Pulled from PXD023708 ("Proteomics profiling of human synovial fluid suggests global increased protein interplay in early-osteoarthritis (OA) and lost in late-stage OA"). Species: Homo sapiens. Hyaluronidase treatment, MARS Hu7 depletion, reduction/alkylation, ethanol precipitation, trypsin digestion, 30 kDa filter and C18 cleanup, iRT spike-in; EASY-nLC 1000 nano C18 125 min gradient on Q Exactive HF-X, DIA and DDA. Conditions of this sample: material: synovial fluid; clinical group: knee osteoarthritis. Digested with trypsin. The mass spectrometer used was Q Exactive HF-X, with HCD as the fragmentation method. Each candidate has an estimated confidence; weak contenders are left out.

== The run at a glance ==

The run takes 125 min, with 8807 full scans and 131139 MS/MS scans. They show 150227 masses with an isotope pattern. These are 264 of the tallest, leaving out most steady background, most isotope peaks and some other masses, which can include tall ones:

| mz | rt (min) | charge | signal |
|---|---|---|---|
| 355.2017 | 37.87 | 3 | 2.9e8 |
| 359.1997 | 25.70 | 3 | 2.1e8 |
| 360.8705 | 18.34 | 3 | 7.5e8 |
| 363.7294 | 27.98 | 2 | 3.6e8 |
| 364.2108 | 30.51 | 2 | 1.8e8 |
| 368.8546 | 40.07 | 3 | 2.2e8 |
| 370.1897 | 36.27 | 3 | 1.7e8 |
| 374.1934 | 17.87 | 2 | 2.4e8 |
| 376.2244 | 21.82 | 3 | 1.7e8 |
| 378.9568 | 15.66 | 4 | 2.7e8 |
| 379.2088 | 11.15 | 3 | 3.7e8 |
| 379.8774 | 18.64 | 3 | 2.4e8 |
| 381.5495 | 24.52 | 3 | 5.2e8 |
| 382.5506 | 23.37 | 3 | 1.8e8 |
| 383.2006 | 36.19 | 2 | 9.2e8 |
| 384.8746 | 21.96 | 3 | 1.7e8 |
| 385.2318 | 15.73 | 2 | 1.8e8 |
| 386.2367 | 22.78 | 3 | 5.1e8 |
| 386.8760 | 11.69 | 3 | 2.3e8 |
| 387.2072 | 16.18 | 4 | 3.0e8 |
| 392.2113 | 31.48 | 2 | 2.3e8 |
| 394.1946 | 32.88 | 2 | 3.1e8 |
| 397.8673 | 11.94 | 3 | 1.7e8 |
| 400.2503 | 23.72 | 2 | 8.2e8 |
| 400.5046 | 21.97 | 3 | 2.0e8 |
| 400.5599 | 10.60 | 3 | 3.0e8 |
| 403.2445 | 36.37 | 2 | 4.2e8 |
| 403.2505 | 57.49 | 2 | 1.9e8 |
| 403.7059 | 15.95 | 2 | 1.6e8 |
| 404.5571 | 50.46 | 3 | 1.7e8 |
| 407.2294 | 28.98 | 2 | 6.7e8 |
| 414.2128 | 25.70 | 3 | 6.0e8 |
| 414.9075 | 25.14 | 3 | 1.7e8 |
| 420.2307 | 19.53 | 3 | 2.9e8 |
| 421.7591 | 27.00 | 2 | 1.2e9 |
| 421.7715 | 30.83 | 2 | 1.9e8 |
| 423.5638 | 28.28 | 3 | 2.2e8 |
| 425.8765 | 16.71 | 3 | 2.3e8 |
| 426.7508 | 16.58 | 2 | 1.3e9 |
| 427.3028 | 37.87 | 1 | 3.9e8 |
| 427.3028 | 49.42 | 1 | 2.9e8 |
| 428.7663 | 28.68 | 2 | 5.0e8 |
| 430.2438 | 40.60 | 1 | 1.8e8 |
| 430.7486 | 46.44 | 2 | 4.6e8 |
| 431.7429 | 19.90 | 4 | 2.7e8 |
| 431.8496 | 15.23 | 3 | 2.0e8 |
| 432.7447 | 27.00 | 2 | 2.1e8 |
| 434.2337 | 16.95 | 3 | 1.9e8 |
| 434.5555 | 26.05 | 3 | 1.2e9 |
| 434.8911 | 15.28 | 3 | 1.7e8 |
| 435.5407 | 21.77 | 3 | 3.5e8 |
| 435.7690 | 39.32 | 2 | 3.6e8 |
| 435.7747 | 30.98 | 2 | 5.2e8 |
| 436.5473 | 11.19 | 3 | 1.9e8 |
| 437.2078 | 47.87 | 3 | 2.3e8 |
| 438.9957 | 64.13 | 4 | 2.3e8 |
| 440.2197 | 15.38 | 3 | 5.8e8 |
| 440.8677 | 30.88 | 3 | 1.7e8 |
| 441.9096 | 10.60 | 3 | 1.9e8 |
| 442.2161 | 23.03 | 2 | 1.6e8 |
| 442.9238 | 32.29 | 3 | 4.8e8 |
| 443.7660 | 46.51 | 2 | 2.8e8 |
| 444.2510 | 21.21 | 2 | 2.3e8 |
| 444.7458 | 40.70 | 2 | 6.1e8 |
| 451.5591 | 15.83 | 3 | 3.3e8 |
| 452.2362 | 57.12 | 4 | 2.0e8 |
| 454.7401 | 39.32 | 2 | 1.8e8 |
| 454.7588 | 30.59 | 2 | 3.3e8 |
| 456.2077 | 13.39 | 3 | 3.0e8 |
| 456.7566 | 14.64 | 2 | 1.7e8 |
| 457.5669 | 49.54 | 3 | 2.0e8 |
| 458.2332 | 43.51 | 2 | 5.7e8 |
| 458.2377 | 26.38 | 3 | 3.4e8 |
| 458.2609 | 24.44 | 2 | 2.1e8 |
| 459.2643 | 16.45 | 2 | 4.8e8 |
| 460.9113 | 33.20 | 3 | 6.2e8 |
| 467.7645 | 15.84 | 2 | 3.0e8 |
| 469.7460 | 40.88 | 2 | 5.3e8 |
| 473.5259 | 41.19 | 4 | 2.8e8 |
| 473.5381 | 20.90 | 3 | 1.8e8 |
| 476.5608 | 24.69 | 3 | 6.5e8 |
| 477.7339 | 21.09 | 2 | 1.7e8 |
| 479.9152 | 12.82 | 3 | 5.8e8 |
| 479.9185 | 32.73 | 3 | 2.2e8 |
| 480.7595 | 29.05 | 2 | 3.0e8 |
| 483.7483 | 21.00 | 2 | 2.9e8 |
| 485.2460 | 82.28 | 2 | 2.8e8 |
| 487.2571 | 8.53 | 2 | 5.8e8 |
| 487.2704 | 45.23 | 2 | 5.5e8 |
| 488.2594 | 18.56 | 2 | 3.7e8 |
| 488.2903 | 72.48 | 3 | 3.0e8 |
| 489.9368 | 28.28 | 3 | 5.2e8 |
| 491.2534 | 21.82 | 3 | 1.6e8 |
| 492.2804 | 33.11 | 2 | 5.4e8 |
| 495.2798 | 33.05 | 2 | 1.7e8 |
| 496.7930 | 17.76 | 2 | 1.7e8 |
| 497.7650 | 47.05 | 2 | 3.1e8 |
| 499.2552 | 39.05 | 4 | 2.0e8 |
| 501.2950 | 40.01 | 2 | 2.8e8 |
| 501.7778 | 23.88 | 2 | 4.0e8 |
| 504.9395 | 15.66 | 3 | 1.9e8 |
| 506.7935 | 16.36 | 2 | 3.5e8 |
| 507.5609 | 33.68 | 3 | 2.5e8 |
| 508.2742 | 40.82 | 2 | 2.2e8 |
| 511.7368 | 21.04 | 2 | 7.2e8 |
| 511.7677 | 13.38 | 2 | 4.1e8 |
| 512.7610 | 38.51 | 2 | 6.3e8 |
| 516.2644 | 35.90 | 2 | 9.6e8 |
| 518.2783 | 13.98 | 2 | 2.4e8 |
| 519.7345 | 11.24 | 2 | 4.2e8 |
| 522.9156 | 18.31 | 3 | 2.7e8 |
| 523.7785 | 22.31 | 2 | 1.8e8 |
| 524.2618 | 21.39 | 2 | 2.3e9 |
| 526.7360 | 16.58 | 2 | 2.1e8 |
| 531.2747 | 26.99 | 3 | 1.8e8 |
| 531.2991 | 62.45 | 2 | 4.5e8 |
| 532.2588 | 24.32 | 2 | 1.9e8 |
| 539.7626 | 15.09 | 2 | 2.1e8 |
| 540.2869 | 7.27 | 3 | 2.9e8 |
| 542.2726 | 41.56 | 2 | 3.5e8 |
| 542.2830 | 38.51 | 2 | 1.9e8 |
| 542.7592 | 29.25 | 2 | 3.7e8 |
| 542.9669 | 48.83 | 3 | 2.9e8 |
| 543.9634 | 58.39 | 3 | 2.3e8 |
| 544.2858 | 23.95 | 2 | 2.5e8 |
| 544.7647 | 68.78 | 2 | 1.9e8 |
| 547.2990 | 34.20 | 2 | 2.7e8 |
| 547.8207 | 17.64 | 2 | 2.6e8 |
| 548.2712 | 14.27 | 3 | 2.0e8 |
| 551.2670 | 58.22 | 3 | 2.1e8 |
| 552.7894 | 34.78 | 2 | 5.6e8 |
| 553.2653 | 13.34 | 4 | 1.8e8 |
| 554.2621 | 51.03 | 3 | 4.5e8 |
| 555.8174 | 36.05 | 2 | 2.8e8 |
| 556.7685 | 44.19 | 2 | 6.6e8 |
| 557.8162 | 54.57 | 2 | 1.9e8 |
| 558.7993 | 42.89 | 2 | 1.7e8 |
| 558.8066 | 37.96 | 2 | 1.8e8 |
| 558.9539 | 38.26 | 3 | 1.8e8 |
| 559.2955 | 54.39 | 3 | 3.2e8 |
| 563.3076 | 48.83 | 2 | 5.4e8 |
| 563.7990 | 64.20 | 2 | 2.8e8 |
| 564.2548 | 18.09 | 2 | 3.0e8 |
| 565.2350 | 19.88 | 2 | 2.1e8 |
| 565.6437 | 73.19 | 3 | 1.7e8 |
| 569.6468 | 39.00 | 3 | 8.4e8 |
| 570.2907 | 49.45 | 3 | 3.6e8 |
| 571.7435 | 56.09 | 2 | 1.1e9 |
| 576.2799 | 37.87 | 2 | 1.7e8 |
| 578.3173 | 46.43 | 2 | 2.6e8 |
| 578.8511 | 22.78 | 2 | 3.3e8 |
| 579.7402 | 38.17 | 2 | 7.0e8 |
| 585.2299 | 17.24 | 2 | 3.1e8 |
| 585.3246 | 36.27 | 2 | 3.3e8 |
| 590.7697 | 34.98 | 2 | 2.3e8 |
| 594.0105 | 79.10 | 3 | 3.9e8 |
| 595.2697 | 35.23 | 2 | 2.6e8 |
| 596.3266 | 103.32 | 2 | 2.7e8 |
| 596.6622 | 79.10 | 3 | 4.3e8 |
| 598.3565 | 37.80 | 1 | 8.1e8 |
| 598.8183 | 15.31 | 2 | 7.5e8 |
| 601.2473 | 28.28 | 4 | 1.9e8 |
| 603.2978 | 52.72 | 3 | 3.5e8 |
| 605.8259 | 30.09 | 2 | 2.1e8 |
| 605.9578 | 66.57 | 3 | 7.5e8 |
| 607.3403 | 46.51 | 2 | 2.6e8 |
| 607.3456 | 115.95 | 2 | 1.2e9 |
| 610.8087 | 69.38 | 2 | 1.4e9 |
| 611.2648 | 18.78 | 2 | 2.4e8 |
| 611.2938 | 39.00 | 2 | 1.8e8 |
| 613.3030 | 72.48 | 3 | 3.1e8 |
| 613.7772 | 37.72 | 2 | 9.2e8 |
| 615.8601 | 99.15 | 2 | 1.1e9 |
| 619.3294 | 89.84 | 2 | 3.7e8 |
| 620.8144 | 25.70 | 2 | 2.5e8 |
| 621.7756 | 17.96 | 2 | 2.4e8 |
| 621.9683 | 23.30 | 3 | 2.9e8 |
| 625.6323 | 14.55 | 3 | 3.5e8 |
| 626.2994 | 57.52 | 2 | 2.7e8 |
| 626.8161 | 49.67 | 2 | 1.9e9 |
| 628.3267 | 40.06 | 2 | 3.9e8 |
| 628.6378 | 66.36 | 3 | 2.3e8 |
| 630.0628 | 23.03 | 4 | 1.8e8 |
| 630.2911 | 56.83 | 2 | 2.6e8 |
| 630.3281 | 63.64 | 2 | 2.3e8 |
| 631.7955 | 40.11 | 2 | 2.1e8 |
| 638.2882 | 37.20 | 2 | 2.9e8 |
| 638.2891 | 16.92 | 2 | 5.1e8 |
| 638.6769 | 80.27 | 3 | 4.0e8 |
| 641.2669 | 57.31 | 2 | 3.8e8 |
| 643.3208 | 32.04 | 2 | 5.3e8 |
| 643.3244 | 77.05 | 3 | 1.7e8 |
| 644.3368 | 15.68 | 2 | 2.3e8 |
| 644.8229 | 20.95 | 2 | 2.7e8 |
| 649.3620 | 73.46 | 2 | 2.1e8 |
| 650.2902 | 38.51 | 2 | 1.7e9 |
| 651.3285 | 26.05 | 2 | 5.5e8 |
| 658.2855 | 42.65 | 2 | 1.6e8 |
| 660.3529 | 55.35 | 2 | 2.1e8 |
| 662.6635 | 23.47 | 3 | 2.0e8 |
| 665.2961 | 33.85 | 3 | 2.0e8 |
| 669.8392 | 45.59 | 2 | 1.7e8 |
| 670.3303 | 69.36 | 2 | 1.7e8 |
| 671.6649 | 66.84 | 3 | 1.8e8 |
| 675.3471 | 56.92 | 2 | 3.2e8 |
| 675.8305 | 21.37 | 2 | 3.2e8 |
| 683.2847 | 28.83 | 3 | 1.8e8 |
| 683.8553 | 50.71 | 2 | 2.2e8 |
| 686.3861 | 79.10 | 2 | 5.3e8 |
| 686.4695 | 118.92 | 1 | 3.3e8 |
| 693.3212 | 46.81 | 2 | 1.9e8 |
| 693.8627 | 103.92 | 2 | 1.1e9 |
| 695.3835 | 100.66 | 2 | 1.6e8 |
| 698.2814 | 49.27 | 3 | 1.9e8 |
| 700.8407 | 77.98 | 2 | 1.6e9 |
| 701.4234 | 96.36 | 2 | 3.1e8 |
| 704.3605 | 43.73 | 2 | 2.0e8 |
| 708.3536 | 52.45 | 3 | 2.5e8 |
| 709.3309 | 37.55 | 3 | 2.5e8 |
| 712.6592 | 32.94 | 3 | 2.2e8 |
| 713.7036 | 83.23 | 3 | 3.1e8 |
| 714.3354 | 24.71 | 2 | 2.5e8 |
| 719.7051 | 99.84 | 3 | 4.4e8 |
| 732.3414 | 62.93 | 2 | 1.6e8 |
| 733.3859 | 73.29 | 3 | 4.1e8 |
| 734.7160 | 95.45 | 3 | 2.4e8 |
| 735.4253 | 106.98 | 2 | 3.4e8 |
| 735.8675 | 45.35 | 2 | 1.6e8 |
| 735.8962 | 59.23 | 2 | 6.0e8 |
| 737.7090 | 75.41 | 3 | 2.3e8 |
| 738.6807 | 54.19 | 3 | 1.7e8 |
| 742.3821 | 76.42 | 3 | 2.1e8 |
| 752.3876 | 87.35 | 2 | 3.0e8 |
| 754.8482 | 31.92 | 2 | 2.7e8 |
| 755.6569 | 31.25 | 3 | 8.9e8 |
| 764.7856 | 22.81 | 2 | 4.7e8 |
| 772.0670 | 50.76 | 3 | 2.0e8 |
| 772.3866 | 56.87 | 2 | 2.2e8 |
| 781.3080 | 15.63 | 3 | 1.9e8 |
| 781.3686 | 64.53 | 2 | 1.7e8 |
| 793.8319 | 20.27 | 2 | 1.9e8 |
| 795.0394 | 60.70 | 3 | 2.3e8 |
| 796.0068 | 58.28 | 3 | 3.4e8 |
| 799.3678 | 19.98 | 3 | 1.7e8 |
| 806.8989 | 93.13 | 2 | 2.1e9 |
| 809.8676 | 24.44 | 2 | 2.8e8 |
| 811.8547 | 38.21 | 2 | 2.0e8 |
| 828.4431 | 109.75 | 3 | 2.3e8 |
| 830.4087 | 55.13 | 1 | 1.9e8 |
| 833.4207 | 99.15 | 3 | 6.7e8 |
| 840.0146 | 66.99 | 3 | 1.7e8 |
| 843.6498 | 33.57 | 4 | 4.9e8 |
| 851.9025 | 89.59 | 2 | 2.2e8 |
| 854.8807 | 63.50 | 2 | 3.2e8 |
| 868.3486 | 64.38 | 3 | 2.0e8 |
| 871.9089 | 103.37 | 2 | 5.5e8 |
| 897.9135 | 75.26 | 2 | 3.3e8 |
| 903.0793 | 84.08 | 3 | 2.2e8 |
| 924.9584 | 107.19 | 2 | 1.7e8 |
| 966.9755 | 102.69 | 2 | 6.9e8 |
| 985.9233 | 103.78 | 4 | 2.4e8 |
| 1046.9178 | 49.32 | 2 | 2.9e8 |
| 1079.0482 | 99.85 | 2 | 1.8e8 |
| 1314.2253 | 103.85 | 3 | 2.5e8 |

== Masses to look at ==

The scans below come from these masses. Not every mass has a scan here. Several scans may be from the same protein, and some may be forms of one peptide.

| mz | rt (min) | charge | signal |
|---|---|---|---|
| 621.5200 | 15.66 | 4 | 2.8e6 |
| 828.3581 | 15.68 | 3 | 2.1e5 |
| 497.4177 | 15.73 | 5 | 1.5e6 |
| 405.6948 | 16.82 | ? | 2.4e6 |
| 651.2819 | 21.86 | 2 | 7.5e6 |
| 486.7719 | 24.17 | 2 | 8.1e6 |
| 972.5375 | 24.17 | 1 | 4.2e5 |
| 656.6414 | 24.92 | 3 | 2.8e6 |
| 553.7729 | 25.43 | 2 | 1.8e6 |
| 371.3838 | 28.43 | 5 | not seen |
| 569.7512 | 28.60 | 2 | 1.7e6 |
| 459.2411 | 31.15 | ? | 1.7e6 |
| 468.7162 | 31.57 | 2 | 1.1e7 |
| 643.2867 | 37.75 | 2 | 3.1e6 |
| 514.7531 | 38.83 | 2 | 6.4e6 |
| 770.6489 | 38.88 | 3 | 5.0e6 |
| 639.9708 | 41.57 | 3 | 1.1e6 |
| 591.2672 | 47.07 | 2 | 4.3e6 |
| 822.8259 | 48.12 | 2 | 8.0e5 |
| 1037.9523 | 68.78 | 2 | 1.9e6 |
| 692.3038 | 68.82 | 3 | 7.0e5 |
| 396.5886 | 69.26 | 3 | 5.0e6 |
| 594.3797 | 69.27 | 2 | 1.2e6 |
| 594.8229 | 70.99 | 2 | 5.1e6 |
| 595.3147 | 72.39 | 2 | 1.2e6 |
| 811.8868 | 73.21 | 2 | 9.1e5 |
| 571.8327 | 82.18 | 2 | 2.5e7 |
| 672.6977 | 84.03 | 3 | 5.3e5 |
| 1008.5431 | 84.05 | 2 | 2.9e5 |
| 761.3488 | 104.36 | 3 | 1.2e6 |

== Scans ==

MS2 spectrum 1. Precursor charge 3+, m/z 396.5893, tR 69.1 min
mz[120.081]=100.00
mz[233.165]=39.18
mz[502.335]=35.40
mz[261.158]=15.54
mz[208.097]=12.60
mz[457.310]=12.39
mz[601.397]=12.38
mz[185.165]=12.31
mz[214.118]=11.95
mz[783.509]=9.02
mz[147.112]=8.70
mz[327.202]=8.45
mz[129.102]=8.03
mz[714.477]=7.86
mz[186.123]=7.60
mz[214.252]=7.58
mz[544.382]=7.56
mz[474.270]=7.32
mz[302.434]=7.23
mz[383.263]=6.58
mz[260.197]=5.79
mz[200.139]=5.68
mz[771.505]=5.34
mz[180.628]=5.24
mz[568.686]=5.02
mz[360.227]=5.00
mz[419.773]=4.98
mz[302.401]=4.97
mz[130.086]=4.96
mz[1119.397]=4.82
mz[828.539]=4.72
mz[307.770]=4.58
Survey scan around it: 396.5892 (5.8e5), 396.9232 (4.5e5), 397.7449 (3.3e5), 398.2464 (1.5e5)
Matches:
1. LFVGGIPKTKK - 95%
Protein: APOBEC1 complementation factor (A1CF, Q9NQ94)
Ion assignments:
imm. F 120.081
a2 233.165
b2 261.158
y5 601.397
internal VGG 214.118
y1 147.112
internal PKT 327.202
y1-H2O 129.102
y6 714.477
b5 474.270
y7 771.505
b3 360.227
y1-NH3 130.086

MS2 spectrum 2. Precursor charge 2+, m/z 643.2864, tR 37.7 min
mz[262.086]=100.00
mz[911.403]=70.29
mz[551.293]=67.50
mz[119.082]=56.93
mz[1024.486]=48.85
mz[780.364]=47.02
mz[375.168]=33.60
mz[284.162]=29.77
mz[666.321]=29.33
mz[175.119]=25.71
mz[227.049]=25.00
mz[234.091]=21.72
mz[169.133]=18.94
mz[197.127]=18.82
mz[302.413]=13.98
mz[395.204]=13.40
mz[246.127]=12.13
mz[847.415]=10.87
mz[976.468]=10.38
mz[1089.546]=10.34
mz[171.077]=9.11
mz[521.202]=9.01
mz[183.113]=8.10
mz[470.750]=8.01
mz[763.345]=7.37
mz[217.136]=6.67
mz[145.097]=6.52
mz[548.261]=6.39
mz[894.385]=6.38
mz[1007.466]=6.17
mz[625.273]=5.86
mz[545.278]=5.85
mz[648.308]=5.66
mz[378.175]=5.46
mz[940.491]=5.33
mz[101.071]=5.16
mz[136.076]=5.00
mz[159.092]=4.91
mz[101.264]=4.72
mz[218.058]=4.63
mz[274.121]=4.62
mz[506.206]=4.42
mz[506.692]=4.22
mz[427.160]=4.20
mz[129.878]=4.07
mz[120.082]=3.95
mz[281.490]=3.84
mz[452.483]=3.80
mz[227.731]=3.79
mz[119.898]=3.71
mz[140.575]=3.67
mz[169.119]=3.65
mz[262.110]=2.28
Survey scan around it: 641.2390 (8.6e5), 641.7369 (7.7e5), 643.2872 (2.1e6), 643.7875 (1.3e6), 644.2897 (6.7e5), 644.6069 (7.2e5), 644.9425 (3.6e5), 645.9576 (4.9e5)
Matches:
1. TC(cam)IMNN(deam)GVGYR - 99%
Protein: Hepatocyte growth factor-like protein (MST1, P26927)
Ion assignments:
b2 262.086
y8 911.403
y5 551.293
y9 1024.486
y7 780.364
b3 375.168
y6 666.321
y1 175.119
a2 234.091
y3 395.204
internal C(cam)I-CO 246.127
y8-NH3 894.385
y9-NH3 1007.466
y3-NH3 378.175
imm. Y 136.076
internal C(cam)I 274.121
b4 506.206

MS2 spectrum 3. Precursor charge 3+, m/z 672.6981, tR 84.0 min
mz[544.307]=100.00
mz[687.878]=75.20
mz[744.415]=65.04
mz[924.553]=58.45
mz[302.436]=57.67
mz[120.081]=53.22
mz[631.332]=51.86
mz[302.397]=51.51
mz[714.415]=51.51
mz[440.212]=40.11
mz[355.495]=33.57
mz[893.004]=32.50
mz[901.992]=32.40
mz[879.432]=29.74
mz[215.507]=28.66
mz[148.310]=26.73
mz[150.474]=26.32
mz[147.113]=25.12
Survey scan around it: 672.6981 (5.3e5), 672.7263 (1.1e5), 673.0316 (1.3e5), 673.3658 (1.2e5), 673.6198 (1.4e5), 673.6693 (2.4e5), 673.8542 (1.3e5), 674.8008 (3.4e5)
Matches:
1. APEEPNIQVNPLGIPVNSK - 90%
Protein: Cell surface glycoprotein MUC18 (MCAM, P43121)
Ion assignments:
y5 544.307
y9 924.553
y7 714.415
y1 147.113

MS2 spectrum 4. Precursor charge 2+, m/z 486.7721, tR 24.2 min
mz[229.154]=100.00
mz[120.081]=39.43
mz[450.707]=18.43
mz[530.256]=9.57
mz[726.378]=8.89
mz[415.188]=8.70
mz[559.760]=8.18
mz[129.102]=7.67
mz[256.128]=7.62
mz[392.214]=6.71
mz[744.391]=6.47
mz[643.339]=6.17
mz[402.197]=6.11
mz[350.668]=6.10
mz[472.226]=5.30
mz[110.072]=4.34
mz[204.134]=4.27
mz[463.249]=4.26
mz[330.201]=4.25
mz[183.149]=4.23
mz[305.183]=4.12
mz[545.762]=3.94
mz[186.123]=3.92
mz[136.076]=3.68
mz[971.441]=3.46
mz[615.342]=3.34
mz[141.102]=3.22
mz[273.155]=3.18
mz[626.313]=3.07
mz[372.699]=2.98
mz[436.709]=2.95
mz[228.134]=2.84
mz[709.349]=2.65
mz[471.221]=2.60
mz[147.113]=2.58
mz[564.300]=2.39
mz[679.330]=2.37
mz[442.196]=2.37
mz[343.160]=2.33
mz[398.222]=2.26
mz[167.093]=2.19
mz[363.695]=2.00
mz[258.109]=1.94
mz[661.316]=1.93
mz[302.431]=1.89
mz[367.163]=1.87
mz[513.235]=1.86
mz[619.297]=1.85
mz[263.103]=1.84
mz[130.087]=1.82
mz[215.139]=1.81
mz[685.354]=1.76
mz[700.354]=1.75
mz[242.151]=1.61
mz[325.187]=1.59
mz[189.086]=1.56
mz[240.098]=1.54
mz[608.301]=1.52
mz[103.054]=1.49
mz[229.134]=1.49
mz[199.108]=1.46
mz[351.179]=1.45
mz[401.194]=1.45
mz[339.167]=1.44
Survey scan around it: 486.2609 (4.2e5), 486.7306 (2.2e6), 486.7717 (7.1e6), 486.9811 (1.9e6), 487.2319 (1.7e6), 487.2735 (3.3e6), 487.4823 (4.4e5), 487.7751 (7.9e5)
Matches:
1. SGKQEITLP - 90%
Protein: Cell surface glycoprotein MUC18 (MCAM, P43121)
Ion assignments:
y2 229.154
b5 530.256
b7-H2O 726.378
b3-NH3 256.128
b7 744.391
b6 643.339
y3 330.201
internal GK 186.123
a6 615.342
b3 273.155
b6-NH3 626.313
b7²⁺ 372.699
b7-H2O²⁺ 363.695
internal QE 258.109
b5-NH3 513.235
internal IT 215.139
internal QE-H2O 240.098

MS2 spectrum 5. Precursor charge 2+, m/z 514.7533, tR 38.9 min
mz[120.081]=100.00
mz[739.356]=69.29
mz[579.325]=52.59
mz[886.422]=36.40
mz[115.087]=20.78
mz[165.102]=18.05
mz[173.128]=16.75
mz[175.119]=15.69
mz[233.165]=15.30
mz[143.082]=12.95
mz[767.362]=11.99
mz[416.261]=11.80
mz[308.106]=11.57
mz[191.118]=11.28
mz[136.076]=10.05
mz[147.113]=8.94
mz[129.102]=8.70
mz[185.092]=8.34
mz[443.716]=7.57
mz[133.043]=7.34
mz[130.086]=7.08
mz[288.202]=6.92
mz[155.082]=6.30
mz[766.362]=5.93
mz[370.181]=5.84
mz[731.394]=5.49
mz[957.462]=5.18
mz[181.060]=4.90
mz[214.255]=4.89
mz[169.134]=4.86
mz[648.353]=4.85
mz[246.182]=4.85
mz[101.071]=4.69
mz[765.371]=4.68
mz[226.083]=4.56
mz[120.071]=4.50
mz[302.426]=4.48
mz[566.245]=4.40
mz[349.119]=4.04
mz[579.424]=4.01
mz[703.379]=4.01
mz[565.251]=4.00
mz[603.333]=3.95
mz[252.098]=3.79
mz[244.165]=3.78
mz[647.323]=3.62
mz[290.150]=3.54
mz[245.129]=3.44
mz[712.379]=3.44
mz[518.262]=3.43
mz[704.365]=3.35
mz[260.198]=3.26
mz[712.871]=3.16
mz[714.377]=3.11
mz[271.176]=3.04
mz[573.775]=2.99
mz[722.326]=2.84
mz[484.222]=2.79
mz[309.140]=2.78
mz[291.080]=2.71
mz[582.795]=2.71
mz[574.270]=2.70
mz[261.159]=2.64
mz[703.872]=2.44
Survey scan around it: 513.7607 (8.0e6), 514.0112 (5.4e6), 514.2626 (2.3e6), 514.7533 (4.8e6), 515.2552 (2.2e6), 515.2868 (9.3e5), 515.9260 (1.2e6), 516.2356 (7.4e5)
Matches:
1. AAFC(cam)YQIR - 99%
Protein: Hepatocyte growth factor-like protein (MST1, P26927)
Ion assignments:
imm. F 120.081
y5 739.356
y4 579.325
y6 886.422
a2 115.087
y1 175.119
b2 143.082
y3 416.261
internal FC(cam) 308.106
imm. Y 136.076
y6²⁺ 443.716
imm. C(cam) 133.043
y2 288.202
y5²⁺ 370.181
y7 957.462
imm. Q 101.071
b3 290.150
y2-NH3 271.176
y5-NH3 722.326

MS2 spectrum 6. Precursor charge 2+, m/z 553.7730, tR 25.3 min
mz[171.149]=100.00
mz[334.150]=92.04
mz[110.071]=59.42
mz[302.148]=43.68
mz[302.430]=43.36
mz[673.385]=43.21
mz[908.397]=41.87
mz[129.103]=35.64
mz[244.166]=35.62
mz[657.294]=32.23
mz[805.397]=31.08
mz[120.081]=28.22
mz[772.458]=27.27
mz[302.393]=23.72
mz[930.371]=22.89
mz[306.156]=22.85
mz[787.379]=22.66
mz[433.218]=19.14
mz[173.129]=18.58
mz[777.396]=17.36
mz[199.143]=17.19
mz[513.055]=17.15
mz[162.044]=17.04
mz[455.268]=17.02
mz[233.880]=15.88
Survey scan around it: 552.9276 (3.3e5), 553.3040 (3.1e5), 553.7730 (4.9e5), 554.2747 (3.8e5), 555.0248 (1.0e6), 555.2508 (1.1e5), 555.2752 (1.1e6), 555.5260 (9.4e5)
Matches:
1. VVGGHPGNSPW - 70%
Protein: Hepatocyte growth factor-like protein (MST1, P26927), if the peptide is right
Ion assignments:
a2 171.149
imm. H 110.071
y2 302.148
y9 908.397
y6 657.294
b9 805.397
b9-H2O 787.379
a9 777.396
b2 199.143

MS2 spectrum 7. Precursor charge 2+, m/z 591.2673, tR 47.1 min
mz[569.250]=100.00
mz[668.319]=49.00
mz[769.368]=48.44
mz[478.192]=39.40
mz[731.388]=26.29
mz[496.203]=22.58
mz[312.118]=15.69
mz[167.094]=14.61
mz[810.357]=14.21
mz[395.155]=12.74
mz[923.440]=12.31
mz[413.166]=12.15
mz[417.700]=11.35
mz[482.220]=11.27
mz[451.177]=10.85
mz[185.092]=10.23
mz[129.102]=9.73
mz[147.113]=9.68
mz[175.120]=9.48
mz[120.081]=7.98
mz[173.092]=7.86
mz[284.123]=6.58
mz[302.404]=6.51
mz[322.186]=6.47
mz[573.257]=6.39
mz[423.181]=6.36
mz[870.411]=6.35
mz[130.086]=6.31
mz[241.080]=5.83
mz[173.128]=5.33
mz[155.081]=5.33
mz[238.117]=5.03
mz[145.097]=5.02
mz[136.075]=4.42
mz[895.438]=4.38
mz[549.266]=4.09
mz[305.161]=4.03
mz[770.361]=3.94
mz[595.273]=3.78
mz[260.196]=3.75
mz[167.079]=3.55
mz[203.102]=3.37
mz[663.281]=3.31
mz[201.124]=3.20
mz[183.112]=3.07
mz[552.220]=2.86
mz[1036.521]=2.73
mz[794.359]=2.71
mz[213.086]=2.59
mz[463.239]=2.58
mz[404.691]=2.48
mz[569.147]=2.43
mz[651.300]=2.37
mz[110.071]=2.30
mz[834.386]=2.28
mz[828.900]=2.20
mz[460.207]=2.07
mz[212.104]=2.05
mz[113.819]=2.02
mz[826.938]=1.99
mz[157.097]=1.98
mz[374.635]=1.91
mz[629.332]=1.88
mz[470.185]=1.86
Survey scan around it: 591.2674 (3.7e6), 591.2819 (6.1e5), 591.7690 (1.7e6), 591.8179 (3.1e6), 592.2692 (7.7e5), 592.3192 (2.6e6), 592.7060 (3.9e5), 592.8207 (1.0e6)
Matches:
1. (pyro)-QEATTVSC(cam)FR - 99%
Protein: Hepatocyte growth factor-like protein (MST1, P26927)
Ion assignments:
y4 569.250
y5 668.319
y6 769.368
b5-H2O 496.203
b3 312.118
b4-H2O 395.155
y8-H2O 923.440
b4 413.166
y3 482.220
internal TT-H2O 185.092
y1 175.120
imm. F 120.081
internal AT 173.092
a3 284.123
y2 322.186
y7 870.411
b2 241.080
internal TV-CO 173.128
internal AT-H2O 155.081
internal AT-CO 145.097
y2-NH3 305.161
b6-H2O 595.273
internal TT 203.102
internal TV 201.124
internal TV-H2O 183.112
y4-NH3 552.220
a2 213.086
y5-NH3 651.300

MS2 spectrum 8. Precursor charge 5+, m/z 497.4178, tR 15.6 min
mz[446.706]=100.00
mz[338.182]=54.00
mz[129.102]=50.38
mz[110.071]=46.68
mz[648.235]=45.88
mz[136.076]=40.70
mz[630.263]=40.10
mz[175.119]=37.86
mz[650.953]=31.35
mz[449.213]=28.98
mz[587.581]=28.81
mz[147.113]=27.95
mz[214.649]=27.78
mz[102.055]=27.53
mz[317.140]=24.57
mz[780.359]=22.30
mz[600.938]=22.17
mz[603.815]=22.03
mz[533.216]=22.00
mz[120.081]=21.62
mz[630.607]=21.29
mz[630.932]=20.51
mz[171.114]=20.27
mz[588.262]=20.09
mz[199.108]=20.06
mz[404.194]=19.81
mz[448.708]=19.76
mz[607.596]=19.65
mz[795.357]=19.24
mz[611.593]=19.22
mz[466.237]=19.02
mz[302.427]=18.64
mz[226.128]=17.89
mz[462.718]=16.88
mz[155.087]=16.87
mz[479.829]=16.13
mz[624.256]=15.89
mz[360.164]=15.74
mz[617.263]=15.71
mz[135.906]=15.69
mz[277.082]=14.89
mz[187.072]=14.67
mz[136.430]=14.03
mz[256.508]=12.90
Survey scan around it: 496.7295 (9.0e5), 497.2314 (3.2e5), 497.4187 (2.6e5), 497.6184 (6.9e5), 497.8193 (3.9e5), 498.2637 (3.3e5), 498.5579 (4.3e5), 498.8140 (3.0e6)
Matches:
1. RC(cam)TDDVRPQDC(cam)YHGAGEQYR - 90%
Protein: Hepatocyte growth factor-like protein (MST1, P26927) (or a close relative)
Ion assignments:
y2 338.182
imm. H 110.071
b5 648.235
imm. Y 136.076
b16³⁺ 630.263
y1 175.119
y16³⁺ 650.953
y3-NH3 449.213
b14³⁺ 587.581
imm. E 102.055
b2 317.140
y7 780.359
b4 533.216
y3 466.237

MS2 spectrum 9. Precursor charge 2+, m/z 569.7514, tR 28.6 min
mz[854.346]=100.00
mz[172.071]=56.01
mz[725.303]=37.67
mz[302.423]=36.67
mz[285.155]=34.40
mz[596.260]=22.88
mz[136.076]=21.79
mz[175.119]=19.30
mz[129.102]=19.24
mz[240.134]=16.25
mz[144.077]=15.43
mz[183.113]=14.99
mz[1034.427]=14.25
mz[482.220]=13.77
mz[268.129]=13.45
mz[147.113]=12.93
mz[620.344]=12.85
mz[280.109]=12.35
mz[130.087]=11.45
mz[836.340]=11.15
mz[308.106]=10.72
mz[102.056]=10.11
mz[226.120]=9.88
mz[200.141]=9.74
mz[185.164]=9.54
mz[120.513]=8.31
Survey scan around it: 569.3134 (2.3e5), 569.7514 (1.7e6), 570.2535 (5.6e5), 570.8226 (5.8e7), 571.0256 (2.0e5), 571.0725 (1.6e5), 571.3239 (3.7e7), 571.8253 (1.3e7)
Matches:
1. NGLEENFC(cam)R - 99%
Protein: Hepatocyte growth factor-like protein (MST1, P26927) (or a close relative)
Ion assignments:
y6 854.346
b2 172.071
y5 725.303
b3 285.155
y4 596.260
y1 175.119
a2 144.077
y3 482.220
b3-NH3 268.129
internal FC(cam)-CO 280.109
y6-H2O 836.340
internal FC(cam) 308.106
imm. E 102.056

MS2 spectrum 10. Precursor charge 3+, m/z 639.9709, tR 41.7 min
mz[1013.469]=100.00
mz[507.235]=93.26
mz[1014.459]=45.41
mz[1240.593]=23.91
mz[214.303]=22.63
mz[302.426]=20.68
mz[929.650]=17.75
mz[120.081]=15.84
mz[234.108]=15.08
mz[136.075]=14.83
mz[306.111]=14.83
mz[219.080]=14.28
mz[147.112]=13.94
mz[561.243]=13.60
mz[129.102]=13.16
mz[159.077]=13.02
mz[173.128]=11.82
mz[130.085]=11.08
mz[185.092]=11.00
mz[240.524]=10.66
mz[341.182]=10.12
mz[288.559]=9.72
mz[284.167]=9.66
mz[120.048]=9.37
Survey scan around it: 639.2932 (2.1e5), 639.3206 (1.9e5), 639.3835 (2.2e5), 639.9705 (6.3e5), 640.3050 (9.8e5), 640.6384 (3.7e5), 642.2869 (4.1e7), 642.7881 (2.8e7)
Matches:
1. GTM(ox)ATTVGGLPC(cam)QAWSHK - 90%
Protein: Hepatocyte growth factor-like protein (MST1, P26927)
Ion assignments:
y8 1013.469
y8²⁺ 507.235
y11 1240.593
b3 306.111
internal M(ox)A 219.080
y1 147.112
b6-H2O 561.243
y1-H2O 129.102
b2 159.077
y1-NH3 130.085
y2 284.167

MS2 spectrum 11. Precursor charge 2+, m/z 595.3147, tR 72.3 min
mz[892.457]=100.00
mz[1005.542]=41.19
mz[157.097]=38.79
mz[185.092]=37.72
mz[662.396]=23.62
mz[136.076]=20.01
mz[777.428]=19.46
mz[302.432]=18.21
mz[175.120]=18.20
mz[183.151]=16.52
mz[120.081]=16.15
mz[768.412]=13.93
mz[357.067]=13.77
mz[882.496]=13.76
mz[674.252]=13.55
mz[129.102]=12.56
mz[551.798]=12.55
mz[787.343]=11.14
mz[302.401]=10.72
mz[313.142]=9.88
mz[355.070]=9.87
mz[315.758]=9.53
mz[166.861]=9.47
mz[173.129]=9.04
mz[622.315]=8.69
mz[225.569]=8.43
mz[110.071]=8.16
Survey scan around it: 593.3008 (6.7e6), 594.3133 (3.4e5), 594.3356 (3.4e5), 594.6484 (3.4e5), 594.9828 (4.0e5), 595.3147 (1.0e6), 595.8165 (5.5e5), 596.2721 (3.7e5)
Matches:
1. SPLN(deam)DFQVLR - 99%
Protein: Hepatocyte growth factor-like protein (MST1, P26927)
Ion assignments:
y7 892.457
y8 1005.542
a2 157.097
b2 185.092
y5 662.396
y6 777.428
y1 175.120
imm. F 120.081
y9²⁺ 551.798

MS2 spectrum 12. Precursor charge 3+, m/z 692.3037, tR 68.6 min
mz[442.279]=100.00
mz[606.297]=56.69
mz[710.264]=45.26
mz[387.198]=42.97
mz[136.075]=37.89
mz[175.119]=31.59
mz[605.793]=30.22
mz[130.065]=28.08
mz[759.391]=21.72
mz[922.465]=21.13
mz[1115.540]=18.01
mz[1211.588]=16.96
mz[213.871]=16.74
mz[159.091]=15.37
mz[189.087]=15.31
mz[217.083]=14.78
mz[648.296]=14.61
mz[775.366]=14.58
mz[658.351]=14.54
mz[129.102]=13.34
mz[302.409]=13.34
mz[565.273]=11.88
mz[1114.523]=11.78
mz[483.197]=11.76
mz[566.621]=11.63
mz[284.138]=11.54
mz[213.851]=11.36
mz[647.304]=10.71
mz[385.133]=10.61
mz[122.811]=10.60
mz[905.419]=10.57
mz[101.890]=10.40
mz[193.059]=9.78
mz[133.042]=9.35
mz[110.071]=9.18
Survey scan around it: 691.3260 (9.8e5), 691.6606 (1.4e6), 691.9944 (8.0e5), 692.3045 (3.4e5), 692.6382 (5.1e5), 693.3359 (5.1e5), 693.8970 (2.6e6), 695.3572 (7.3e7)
Matches:
1. NPDGDPGGPWC(cam)YTTDPAVR - 90%
Protein: Hepatocyte growth factor-like protein (MST1, P26927)
Ion assignments:
y4 442.279
b8 710.264
imm. Y 136.075
y1 175.119
y7 759.391
y8 922.465
imm. W 159.091
internal TD-CO 189.087
internal TD 217.083
y6 658.351
internal PW 284.138
internal PDGD 385.133
y8-NH3 905.419
imm. C(cam) 133.042

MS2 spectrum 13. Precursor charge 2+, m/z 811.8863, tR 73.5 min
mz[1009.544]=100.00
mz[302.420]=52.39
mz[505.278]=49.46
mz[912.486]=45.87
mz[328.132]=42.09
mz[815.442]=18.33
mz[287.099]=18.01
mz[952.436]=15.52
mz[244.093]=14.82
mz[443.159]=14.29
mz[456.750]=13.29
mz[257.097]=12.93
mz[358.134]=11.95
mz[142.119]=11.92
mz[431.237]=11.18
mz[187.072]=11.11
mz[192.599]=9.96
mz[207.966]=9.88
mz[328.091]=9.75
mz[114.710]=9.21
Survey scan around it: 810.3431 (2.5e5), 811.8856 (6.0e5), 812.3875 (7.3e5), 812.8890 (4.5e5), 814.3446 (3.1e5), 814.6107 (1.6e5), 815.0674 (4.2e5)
Matches:
1. C(pyrocam)LADGNPPPHFSISK - 40%
Protein: Cell surface glycoprotein MUC18 (MCAM, P43121), if the peptide is right
Ion assignments:
y9 1009.544
y9²⁺ 505.278
y8 912.486
b3 328.132
y7 815.442
internal DGN 287.099
internal ADG 244.093
b4 443.159
y8²⁺ 456.750
b2 257.097
internal ADGN 358.134
internal AD 187.072

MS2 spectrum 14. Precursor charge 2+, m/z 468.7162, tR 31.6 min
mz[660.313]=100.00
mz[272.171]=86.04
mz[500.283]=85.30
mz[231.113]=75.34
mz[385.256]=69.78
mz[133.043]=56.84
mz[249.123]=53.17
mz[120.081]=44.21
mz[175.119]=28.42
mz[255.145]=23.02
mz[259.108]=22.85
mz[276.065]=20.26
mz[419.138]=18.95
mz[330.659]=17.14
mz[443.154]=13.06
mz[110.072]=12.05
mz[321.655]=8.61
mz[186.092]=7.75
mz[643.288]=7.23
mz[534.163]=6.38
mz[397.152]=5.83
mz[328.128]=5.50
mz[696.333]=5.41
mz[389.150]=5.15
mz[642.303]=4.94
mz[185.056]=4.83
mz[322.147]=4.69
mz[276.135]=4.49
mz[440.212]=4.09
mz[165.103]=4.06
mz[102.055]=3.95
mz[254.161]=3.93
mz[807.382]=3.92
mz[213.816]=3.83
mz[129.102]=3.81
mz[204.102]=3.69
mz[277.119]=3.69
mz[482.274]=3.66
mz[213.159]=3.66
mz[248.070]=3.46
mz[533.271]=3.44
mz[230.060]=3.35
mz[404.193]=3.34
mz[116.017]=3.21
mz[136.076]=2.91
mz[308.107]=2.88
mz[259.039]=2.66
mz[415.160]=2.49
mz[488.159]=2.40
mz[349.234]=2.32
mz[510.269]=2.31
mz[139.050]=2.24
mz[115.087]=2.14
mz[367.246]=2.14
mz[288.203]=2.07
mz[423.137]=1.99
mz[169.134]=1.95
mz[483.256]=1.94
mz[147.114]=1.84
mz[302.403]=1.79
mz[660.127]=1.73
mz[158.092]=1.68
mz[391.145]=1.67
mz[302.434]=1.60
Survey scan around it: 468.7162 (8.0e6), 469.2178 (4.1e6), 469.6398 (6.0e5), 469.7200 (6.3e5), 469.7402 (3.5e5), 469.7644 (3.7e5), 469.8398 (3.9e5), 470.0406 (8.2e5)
Matches:
1. EFC(cam)DLPR - 99%
Protein: Hepatocyte growth factor-like protein (MST1, P26927) (or a close relative)
Ion assignments:
y5 660.313
y2 272.171
y4 500.283
y3 385.256
imm. C(cam) 133.043
a2 249.123
imm. F 120.081
y1 175.119
y2-NH3 255.145
b2-H2O 259.108
internal C(cam)D 276.065
b3-H2O 419.138
y5²⁺ 330.659
y5-H2O²⁺ 321.655
y5-NH3 643.288
b4-H2O 534.163
internal C(cam)DL 389.150
y5-H2O 642.303
y5-NH3²⁺ 322.147
a1 102.055
y2-H2O 254.161
y6 807.382
b2 277.119
y4-H2O 482.274
internal C(cam)D-CO 248.070
y6²⁺ 404.193
internal FC(cam) 308.107
y3-H2O 367.246
y4-NH3 483.256
y1-NH3 158.092

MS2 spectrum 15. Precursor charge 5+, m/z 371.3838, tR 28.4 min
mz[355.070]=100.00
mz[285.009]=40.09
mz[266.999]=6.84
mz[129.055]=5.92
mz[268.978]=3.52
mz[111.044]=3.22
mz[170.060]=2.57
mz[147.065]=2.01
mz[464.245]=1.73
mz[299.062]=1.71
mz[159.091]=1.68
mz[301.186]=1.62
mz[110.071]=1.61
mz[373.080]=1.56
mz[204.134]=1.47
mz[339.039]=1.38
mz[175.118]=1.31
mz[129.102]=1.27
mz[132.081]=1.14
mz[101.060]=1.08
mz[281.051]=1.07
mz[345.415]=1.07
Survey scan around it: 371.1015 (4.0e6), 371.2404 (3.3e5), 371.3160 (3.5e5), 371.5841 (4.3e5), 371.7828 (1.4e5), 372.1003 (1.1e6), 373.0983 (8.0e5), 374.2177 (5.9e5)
Matches:
1. WDLQHPHQHPFEPGK - 60%
Protein: Hepatocyte growth factor-like protein (MST1, P26927) (or a close relative), if the peptide is right
Ion assignments:
imm. W 159.091
y3 301.186
imm. H 110.071
y2 204.134
y1-H2O 129.102

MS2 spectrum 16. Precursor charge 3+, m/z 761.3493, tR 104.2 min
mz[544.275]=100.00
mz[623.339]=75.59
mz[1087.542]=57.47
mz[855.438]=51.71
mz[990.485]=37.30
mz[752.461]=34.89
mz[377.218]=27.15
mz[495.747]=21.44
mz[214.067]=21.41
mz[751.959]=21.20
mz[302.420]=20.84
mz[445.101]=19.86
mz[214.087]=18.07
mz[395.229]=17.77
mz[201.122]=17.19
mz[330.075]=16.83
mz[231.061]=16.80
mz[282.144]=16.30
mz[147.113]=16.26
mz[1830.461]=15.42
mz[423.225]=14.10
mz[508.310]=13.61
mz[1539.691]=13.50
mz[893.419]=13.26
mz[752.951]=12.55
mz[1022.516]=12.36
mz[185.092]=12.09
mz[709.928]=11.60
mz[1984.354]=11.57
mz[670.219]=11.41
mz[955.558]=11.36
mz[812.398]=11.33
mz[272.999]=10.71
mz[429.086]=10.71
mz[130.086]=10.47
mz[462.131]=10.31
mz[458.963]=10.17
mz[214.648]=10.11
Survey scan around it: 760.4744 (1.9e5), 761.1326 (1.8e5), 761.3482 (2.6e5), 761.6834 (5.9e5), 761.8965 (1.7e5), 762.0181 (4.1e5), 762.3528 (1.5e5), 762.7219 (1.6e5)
Matches:
1. C(pyrocam)ADDQPPSILDPPDQVQFEK - 40%
Protein: Hepatocyte growth factor-like protein (MST1, P26927), if the peptide is right
Ion assignments:
y9²⁺ 544.275
internal PPSILD 623.339
y9 1087.542
y15²⁺ 855.438
y8 990.485
y8²⁺ 495.747
b4 445.101
internal PPSI 395.229
internal SI 201.122
b3 330.075
internal DD 231.061
internal PPS 282.144
y1 147.113
y3 423.225
internal PPSIL 508.310
internal PS 185.092
b6 670.219
y1-NH3 130.086

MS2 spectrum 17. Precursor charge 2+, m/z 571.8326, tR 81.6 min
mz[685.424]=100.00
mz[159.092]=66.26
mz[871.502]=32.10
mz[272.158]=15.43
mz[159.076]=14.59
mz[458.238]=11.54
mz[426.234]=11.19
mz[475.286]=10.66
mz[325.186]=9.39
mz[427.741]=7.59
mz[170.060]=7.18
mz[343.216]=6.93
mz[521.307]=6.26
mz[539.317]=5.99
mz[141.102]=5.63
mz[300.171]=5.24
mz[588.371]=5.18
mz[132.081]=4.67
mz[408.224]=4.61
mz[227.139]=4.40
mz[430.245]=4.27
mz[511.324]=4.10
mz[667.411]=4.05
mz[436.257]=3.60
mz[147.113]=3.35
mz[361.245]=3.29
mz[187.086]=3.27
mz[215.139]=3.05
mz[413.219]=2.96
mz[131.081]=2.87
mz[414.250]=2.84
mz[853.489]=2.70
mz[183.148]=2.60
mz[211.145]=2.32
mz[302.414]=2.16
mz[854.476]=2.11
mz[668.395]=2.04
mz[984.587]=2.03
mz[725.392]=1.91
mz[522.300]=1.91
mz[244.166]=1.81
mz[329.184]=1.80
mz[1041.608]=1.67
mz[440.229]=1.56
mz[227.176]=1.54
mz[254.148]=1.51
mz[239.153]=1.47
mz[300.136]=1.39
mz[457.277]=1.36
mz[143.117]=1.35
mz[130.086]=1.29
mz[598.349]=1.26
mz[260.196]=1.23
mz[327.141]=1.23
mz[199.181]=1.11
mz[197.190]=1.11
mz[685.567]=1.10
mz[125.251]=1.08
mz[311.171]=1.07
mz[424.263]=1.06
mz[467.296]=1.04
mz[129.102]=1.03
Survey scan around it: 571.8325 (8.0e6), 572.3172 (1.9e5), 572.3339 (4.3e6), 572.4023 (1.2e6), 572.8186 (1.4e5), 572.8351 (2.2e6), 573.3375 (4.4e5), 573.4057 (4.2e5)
Matches:
1. LPVNPNFTLK - 70%
Protein: Cadherin-18 (CDH18, Q13634), if the peptide is right
Ion assignments:
b5 521.307
y7-H2O²⁺ 408.224
y1 147.113
y3 361.245
a2 183.148
b2 211.145
y1-NH3 130.086
y2 260.196
b4 424.263
y1-H2O 129.102

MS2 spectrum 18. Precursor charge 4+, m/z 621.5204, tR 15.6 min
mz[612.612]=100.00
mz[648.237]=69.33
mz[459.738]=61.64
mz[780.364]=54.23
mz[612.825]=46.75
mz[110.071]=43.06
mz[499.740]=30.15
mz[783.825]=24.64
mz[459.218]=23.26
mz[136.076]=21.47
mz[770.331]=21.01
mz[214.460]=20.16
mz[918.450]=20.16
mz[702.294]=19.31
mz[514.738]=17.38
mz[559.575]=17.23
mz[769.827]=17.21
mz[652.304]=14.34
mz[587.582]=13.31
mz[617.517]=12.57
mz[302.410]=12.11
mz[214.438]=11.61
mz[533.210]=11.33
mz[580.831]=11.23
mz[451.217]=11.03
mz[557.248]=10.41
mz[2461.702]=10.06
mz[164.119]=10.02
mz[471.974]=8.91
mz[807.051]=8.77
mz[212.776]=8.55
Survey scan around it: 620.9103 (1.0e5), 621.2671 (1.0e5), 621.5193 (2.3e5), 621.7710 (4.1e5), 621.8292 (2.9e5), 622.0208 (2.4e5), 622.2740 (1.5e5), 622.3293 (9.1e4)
The same neutral mass as scan 8, in a different charge state and at about the same time. Shared peaks include that scan's b4, b5, b14³⁺ and y7.
Matches:
1. RC(cam)TDDVRPQDC(cam)YHGAGEQYR - 90%
Protein: Hepatocyte growth factor-like protein (MST1, P26927) (or a close relative)
Ion assignments:
y15³⁺ 612.612
b5 648.237
y7 780.364
imm. H 110.071
b12²⁺ 783.825
y8²⁺ 459.218
imm. Y 136.076
b19³⁺ 770.331
b11²⁺ 702.294
y5 652.304
b14³⁺ 587.582
b4 533.210

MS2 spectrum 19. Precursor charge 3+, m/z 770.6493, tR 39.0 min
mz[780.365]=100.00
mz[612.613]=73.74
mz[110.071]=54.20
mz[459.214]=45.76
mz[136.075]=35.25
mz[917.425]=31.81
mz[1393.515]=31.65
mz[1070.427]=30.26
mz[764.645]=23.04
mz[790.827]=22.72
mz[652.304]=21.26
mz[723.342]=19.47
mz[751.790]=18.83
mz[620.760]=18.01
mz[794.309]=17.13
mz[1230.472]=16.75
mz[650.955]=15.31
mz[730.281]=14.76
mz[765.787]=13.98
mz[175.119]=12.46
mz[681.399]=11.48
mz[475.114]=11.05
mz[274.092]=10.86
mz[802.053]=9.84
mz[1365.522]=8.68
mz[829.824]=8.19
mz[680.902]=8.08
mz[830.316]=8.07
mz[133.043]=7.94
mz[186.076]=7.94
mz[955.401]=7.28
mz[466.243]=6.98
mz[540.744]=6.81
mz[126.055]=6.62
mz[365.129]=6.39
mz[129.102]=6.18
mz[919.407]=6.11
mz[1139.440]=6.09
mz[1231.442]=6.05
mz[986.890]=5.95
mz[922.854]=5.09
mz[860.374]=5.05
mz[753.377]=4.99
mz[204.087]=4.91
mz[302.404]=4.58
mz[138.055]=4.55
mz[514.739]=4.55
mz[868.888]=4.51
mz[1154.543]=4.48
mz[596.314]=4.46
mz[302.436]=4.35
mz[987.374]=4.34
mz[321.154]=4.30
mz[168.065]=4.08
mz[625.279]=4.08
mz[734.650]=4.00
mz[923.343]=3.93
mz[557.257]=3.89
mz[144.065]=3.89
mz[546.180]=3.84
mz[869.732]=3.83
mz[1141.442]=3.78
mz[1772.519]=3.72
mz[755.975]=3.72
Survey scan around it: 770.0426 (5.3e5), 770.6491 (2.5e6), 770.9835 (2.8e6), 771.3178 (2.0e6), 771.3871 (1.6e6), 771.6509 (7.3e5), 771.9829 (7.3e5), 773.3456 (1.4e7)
Against scan 18, the neutral mass is about 173.13 Da lighter. Shared peaks include that scan's y5, y7 and y8²⁺. Shifted by that mass: that scan's b5 to 475.114 (b4 here).
Matches:
1. C(pyrocam)TDDVRPQDC(cam)YHGAGEQYR - 70%
Protein: Hepatocyte growth factor-like protein (MST1, P26927) (or a close relative), if the peptide is right
Ion assignments:
y7 780.365
imm. H 110.071
y8²⁺ 459.214
imm. Y 136.075
y8 917.425
b11 1393.515
b9 1070.427
precursor-H2O³⁺ 764.645
y13²⁺ 790.827
y5 652.304
y6 723.342
y10²⁺ 620.760
b13²⁺ 794.309
b10 1230.472
y16³⁺ 650.955
b6 730.281
b12²⁺ 765.787
y1 175.119
b4 475.114
a11 1365.522
b14²⁺ 829.824
imm. C(cam) 133.043
b8 955.401
y3 466.243
y9²⁺ 540.744
b17²⁺ 986.890
b16²⁺ 922.854
y14-NH3²⁺ 860.374
y14²⁺ 868.888
y2-NH3 321.154

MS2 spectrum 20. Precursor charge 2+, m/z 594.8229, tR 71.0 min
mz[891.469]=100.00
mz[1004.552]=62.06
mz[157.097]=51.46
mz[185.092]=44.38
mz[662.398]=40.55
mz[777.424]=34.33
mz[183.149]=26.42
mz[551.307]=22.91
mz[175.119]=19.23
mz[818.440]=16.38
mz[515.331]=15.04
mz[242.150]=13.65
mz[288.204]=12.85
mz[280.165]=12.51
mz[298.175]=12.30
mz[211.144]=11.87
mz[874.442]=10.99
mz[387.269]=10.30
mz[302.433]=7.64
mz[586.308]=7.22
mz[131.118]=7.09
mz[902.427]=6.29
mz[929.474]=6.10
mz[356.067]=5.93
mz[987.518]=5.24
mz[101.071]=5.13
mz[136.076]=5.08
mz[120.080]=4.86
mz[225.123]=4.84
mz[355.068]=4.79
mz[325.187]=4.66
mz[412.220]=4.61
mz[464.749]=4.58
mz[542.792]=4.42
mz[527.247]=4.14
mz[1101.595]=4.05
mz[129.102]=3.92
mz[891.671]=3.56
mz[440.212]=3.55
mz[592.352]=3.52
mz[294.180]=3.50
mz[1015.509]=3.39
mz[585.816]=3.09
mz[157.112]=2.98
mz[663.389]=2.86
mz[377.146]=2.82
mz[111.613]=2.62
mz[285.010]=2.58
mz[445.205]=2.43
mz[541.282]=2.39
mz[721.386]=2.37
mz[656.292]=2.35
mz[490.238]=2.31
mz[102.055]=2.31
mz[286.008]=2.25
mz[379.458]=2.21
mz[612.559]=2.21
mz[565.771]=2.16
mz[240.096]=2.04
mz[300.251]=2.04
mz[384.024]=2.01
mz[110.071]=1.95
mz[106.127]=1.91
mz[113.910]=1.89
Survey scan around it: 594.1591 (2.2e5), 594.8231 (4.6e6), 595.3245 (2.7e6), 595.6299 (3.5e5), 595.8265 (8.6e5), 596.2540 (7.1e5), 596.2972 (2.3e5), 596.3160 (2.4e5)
Compared with scan 11, this peptide measures about 0.98 Da lighter. Shared peaks include that scan's b2, y1, y5 and y6. Moved by the same mass, divided by the ion's charge: that scan's y7 to 891.469, y8 to 1004.552, y9²⁺ to 551.307.
Matches:
1. SPLNDFQVLR - 99%
Protein: Hepatocyte growth factor-like protein (MST1, P26927)
Ion assignments:
y7 891.469
y8 1004.552
a2 157.097
b2 185.092
y5 662.398
y6 777.424
internal PL-CO 183.149
y9²⁺ 551.307
y1 175.119
y4 515.331
y2 288.204
b3-H2O 280.165
b3 298.175
internal PL 211.144
y7-NH3 874.442
y3 387.269
precursor-NH3²⁺ 586.308
y8-NH3 987.518
imm. Q 101.071
imm. F 120.080
internal PLN 325.187
b4 412.220
y9-NH3²⁺ 542.792
b5 527.247
y9 1101.595
internal PLND 440.212
precursor-H2O²⁺ 585.816
internal NDF 377.146

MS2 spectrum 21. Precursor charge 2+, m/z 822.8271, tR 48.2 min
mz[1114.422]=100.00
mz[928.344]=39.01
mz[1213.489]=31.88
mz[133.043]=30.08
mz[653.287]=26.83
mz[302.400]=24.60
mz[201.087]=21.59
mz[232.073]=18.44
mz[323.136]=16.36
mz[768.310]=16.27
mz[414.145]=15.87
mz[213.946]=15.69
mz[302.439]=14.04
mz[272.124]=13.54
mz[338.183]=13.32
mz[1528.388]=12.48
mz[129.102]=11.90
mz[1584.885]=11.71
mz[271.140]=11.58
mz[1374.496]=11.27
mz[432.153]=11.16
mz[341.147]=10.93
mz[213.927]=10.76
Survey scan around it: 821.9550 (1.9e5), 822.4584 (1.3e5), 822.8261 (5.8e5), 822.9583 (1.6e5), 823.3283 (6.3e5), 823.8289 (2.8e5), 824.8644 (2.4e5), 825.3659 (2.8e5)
Matches:
1. EAAC(cam)VWC(cam)N(deam)GEEYR - 99%
Protein: Hepatocyte growth factor-like protein (MST1, P26927)
Ion assignments:
y8 1114.422
y7 928.344
y9 1213.489
imm. C(cam) 133.043
y5 653.287
b2 201.087
internal AC(cam) 232.073
y6 768.310
b4-H2O 414.145
b3 272.124
y2 338.183
b4 432.153

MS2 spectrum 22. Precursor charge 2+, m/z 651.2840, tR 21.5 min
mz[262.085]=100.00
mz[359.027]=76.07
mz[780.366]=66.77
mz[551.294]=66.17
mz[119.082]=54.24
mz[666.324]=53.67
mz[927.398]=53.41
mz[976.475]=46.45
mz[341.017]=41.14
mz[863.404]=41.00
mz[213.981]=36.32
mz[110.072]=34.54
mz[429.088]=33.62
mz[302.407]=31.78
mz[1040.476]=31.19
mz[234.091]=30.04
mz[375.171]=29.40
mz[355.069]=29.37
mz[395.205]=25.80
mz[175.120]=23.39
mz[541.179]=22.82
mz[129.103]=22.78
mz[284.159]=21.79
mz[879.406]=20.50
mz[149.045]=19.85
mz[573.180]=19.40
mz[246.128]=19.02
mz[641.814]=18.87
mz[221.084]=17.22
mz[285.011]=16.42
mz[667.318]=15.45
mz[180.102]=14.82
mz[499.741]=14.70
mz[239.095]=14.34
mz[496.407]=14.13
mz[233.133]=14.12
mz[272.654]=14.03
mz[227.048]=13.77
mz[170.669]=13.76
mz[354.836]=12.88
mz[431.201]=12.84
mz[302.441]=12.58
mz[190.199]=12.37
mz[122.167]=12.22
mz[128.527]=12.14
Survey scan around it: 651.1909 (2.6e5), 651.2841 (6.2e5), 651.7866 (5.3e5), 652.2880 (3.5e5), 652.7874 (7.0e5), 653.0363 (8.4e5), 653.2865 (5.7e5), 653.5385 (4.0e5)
Relative to scan 2, this peptide measures about 16.00 Da heavier. The peaks in common include scan 2's b2, b3, y1, y3, y5, y6 and y7. Moved by the same mass: that scan's y8 to 927.398, y9 to 1040.476.
Matches:
1. TC(cam)IM(ox)NN(deam)GVGYR - 99%
Protein: Hepatocyte growth factor-like protein (MST1, P26927)
Ion assignments:
b2 262.085
y7 780.366
y5 551.294
y6 666.324
y8 927.398
y8-CH4SO 863.404
y9 1040.476
a2 234.091
b3 375.171
y3 395.205
y1 175.120

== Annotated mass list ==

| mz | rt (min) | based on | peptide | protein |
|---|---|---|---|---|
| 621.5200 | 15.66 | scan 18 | RC(cam)TDDVRPQDC(cam)YHGAGEQYR | MST1 (or a close relative) |
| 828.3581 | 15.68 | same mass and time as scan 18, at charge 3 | RC(cam)TDDVRPQDC(cam)YHGAGEQYR | MST1 (or a close relative) |
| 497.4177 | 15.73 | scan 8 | RC(cam)TDDVRPQDC(cam)YHGAGEQYR | MST1 (or a close relative) |
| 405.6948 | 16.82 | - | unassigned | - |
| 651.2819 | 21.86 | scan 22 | TC(cam)IM(ox)NN(deam)GVGYR | MST1 |
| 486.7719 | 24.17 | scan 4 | SGKQEITLP | MCAM |
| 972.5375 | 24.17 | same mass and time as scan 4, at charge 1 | SGKQEITLP | MCAM |
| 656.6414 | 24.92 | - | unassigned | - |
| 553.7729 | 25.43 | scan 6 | VVGGHPGNSPW (uncertain) | MST1, if the peptide is right |
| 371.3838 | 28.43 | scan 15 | WDLQHPHQHPFEPGK (uncertain) | MST1 (or a close relative), if the peptide is right |
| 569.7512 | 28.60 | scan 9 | NGLEENFC(cam)R | MST1 (or a close relative) |
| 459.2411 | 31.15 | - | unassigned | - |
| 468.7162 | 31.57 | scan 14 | EFC(cam)DLPR | MST1 (or a close relative) |
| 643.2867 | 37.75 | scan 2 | TC(cam)IMNN(deam)GVGYR | MST1 |
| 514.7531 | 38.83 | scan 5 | AAFC(cam)YQIR | MST1 |
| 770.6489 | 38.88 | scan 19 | C(pyrocam)TDDVRPQDC(cam)YHGAGEQYR (uncertain) | MST1 (or a close relative), if the peptide is right |
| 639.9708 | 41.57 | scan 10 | GTM(ox)ATTVGGLPC(cam)QAWSHK | MST1 |
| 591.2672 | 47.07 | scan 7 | (pyro)-QEATTVSC(cam)FR | MST1 |
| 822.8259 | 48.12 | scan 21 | EAAC(cam)VWC(cam)N(deam)GEEYR | MST1 |
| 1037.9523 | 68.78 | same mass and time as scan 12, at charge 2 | NPDGDPGGPWC(cam)YTTDPAVR | MST1 |
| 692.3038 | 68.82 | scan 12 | NPDGDPGGPWC(cam)YTTDPAVR | MST1 |
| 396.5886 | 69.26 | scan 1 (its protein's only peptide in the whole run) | LFVGGIPKTKK | A1CF (rests on one peptide) |
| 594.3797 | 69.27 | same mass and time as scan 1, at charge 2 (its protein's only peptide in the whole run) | LFVGGIPKTKK | A1CF (rests on one peptide) |
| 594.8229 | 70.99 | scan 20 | SPLNDFQVLR | MST1 |
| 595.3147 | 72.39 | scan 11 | SPLN(deam)DFQVLR | MST1 |
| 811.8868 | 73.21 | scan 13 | C(pyrocam)LADGNPPPHFSISK (only a guess) | MCAM, if the peptide is right |
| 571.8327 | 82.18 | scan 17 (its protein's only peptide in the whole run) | LPVNPNFTLK (uncertain) | CDH18, if the peptide is right (rests on one peptide) |
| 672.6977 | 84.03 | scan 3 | APEEPNIQVNPLGIPVNSK | MCAM |
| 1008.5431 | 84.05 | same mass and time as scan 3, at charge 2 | APEEPNIQVNPLGIPVNSK | MCAM |
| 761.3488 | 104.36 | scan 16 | C(pyrocam)ADDQPPSILDPPDQVQFEK (only a guess) | MST1, if the peptide is right |

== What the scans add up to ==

- Scans 2, 5, 7, 8, 9, 10, 11, 12, 14, 18, 20, 21 and 22: 10 peptides of Hepatocyte growth factor-like protein (MST1, P26927). These scans cover residues 21-30, 109-137, 150-177, 188-200, 261-267, 276-285 and 352-379 of its 711 residues. 3 of the peptides could also come from a close relative. Scans 6, 15, 16 and 19 may belong here too.
- Scans 3 and 4: 2 peptides of Cell surface glycoprotein MUC18 (MCAM, P43121). These scans cover residues 135-153 and 593-601 of its 646 residues. Scan 13 may belong here too.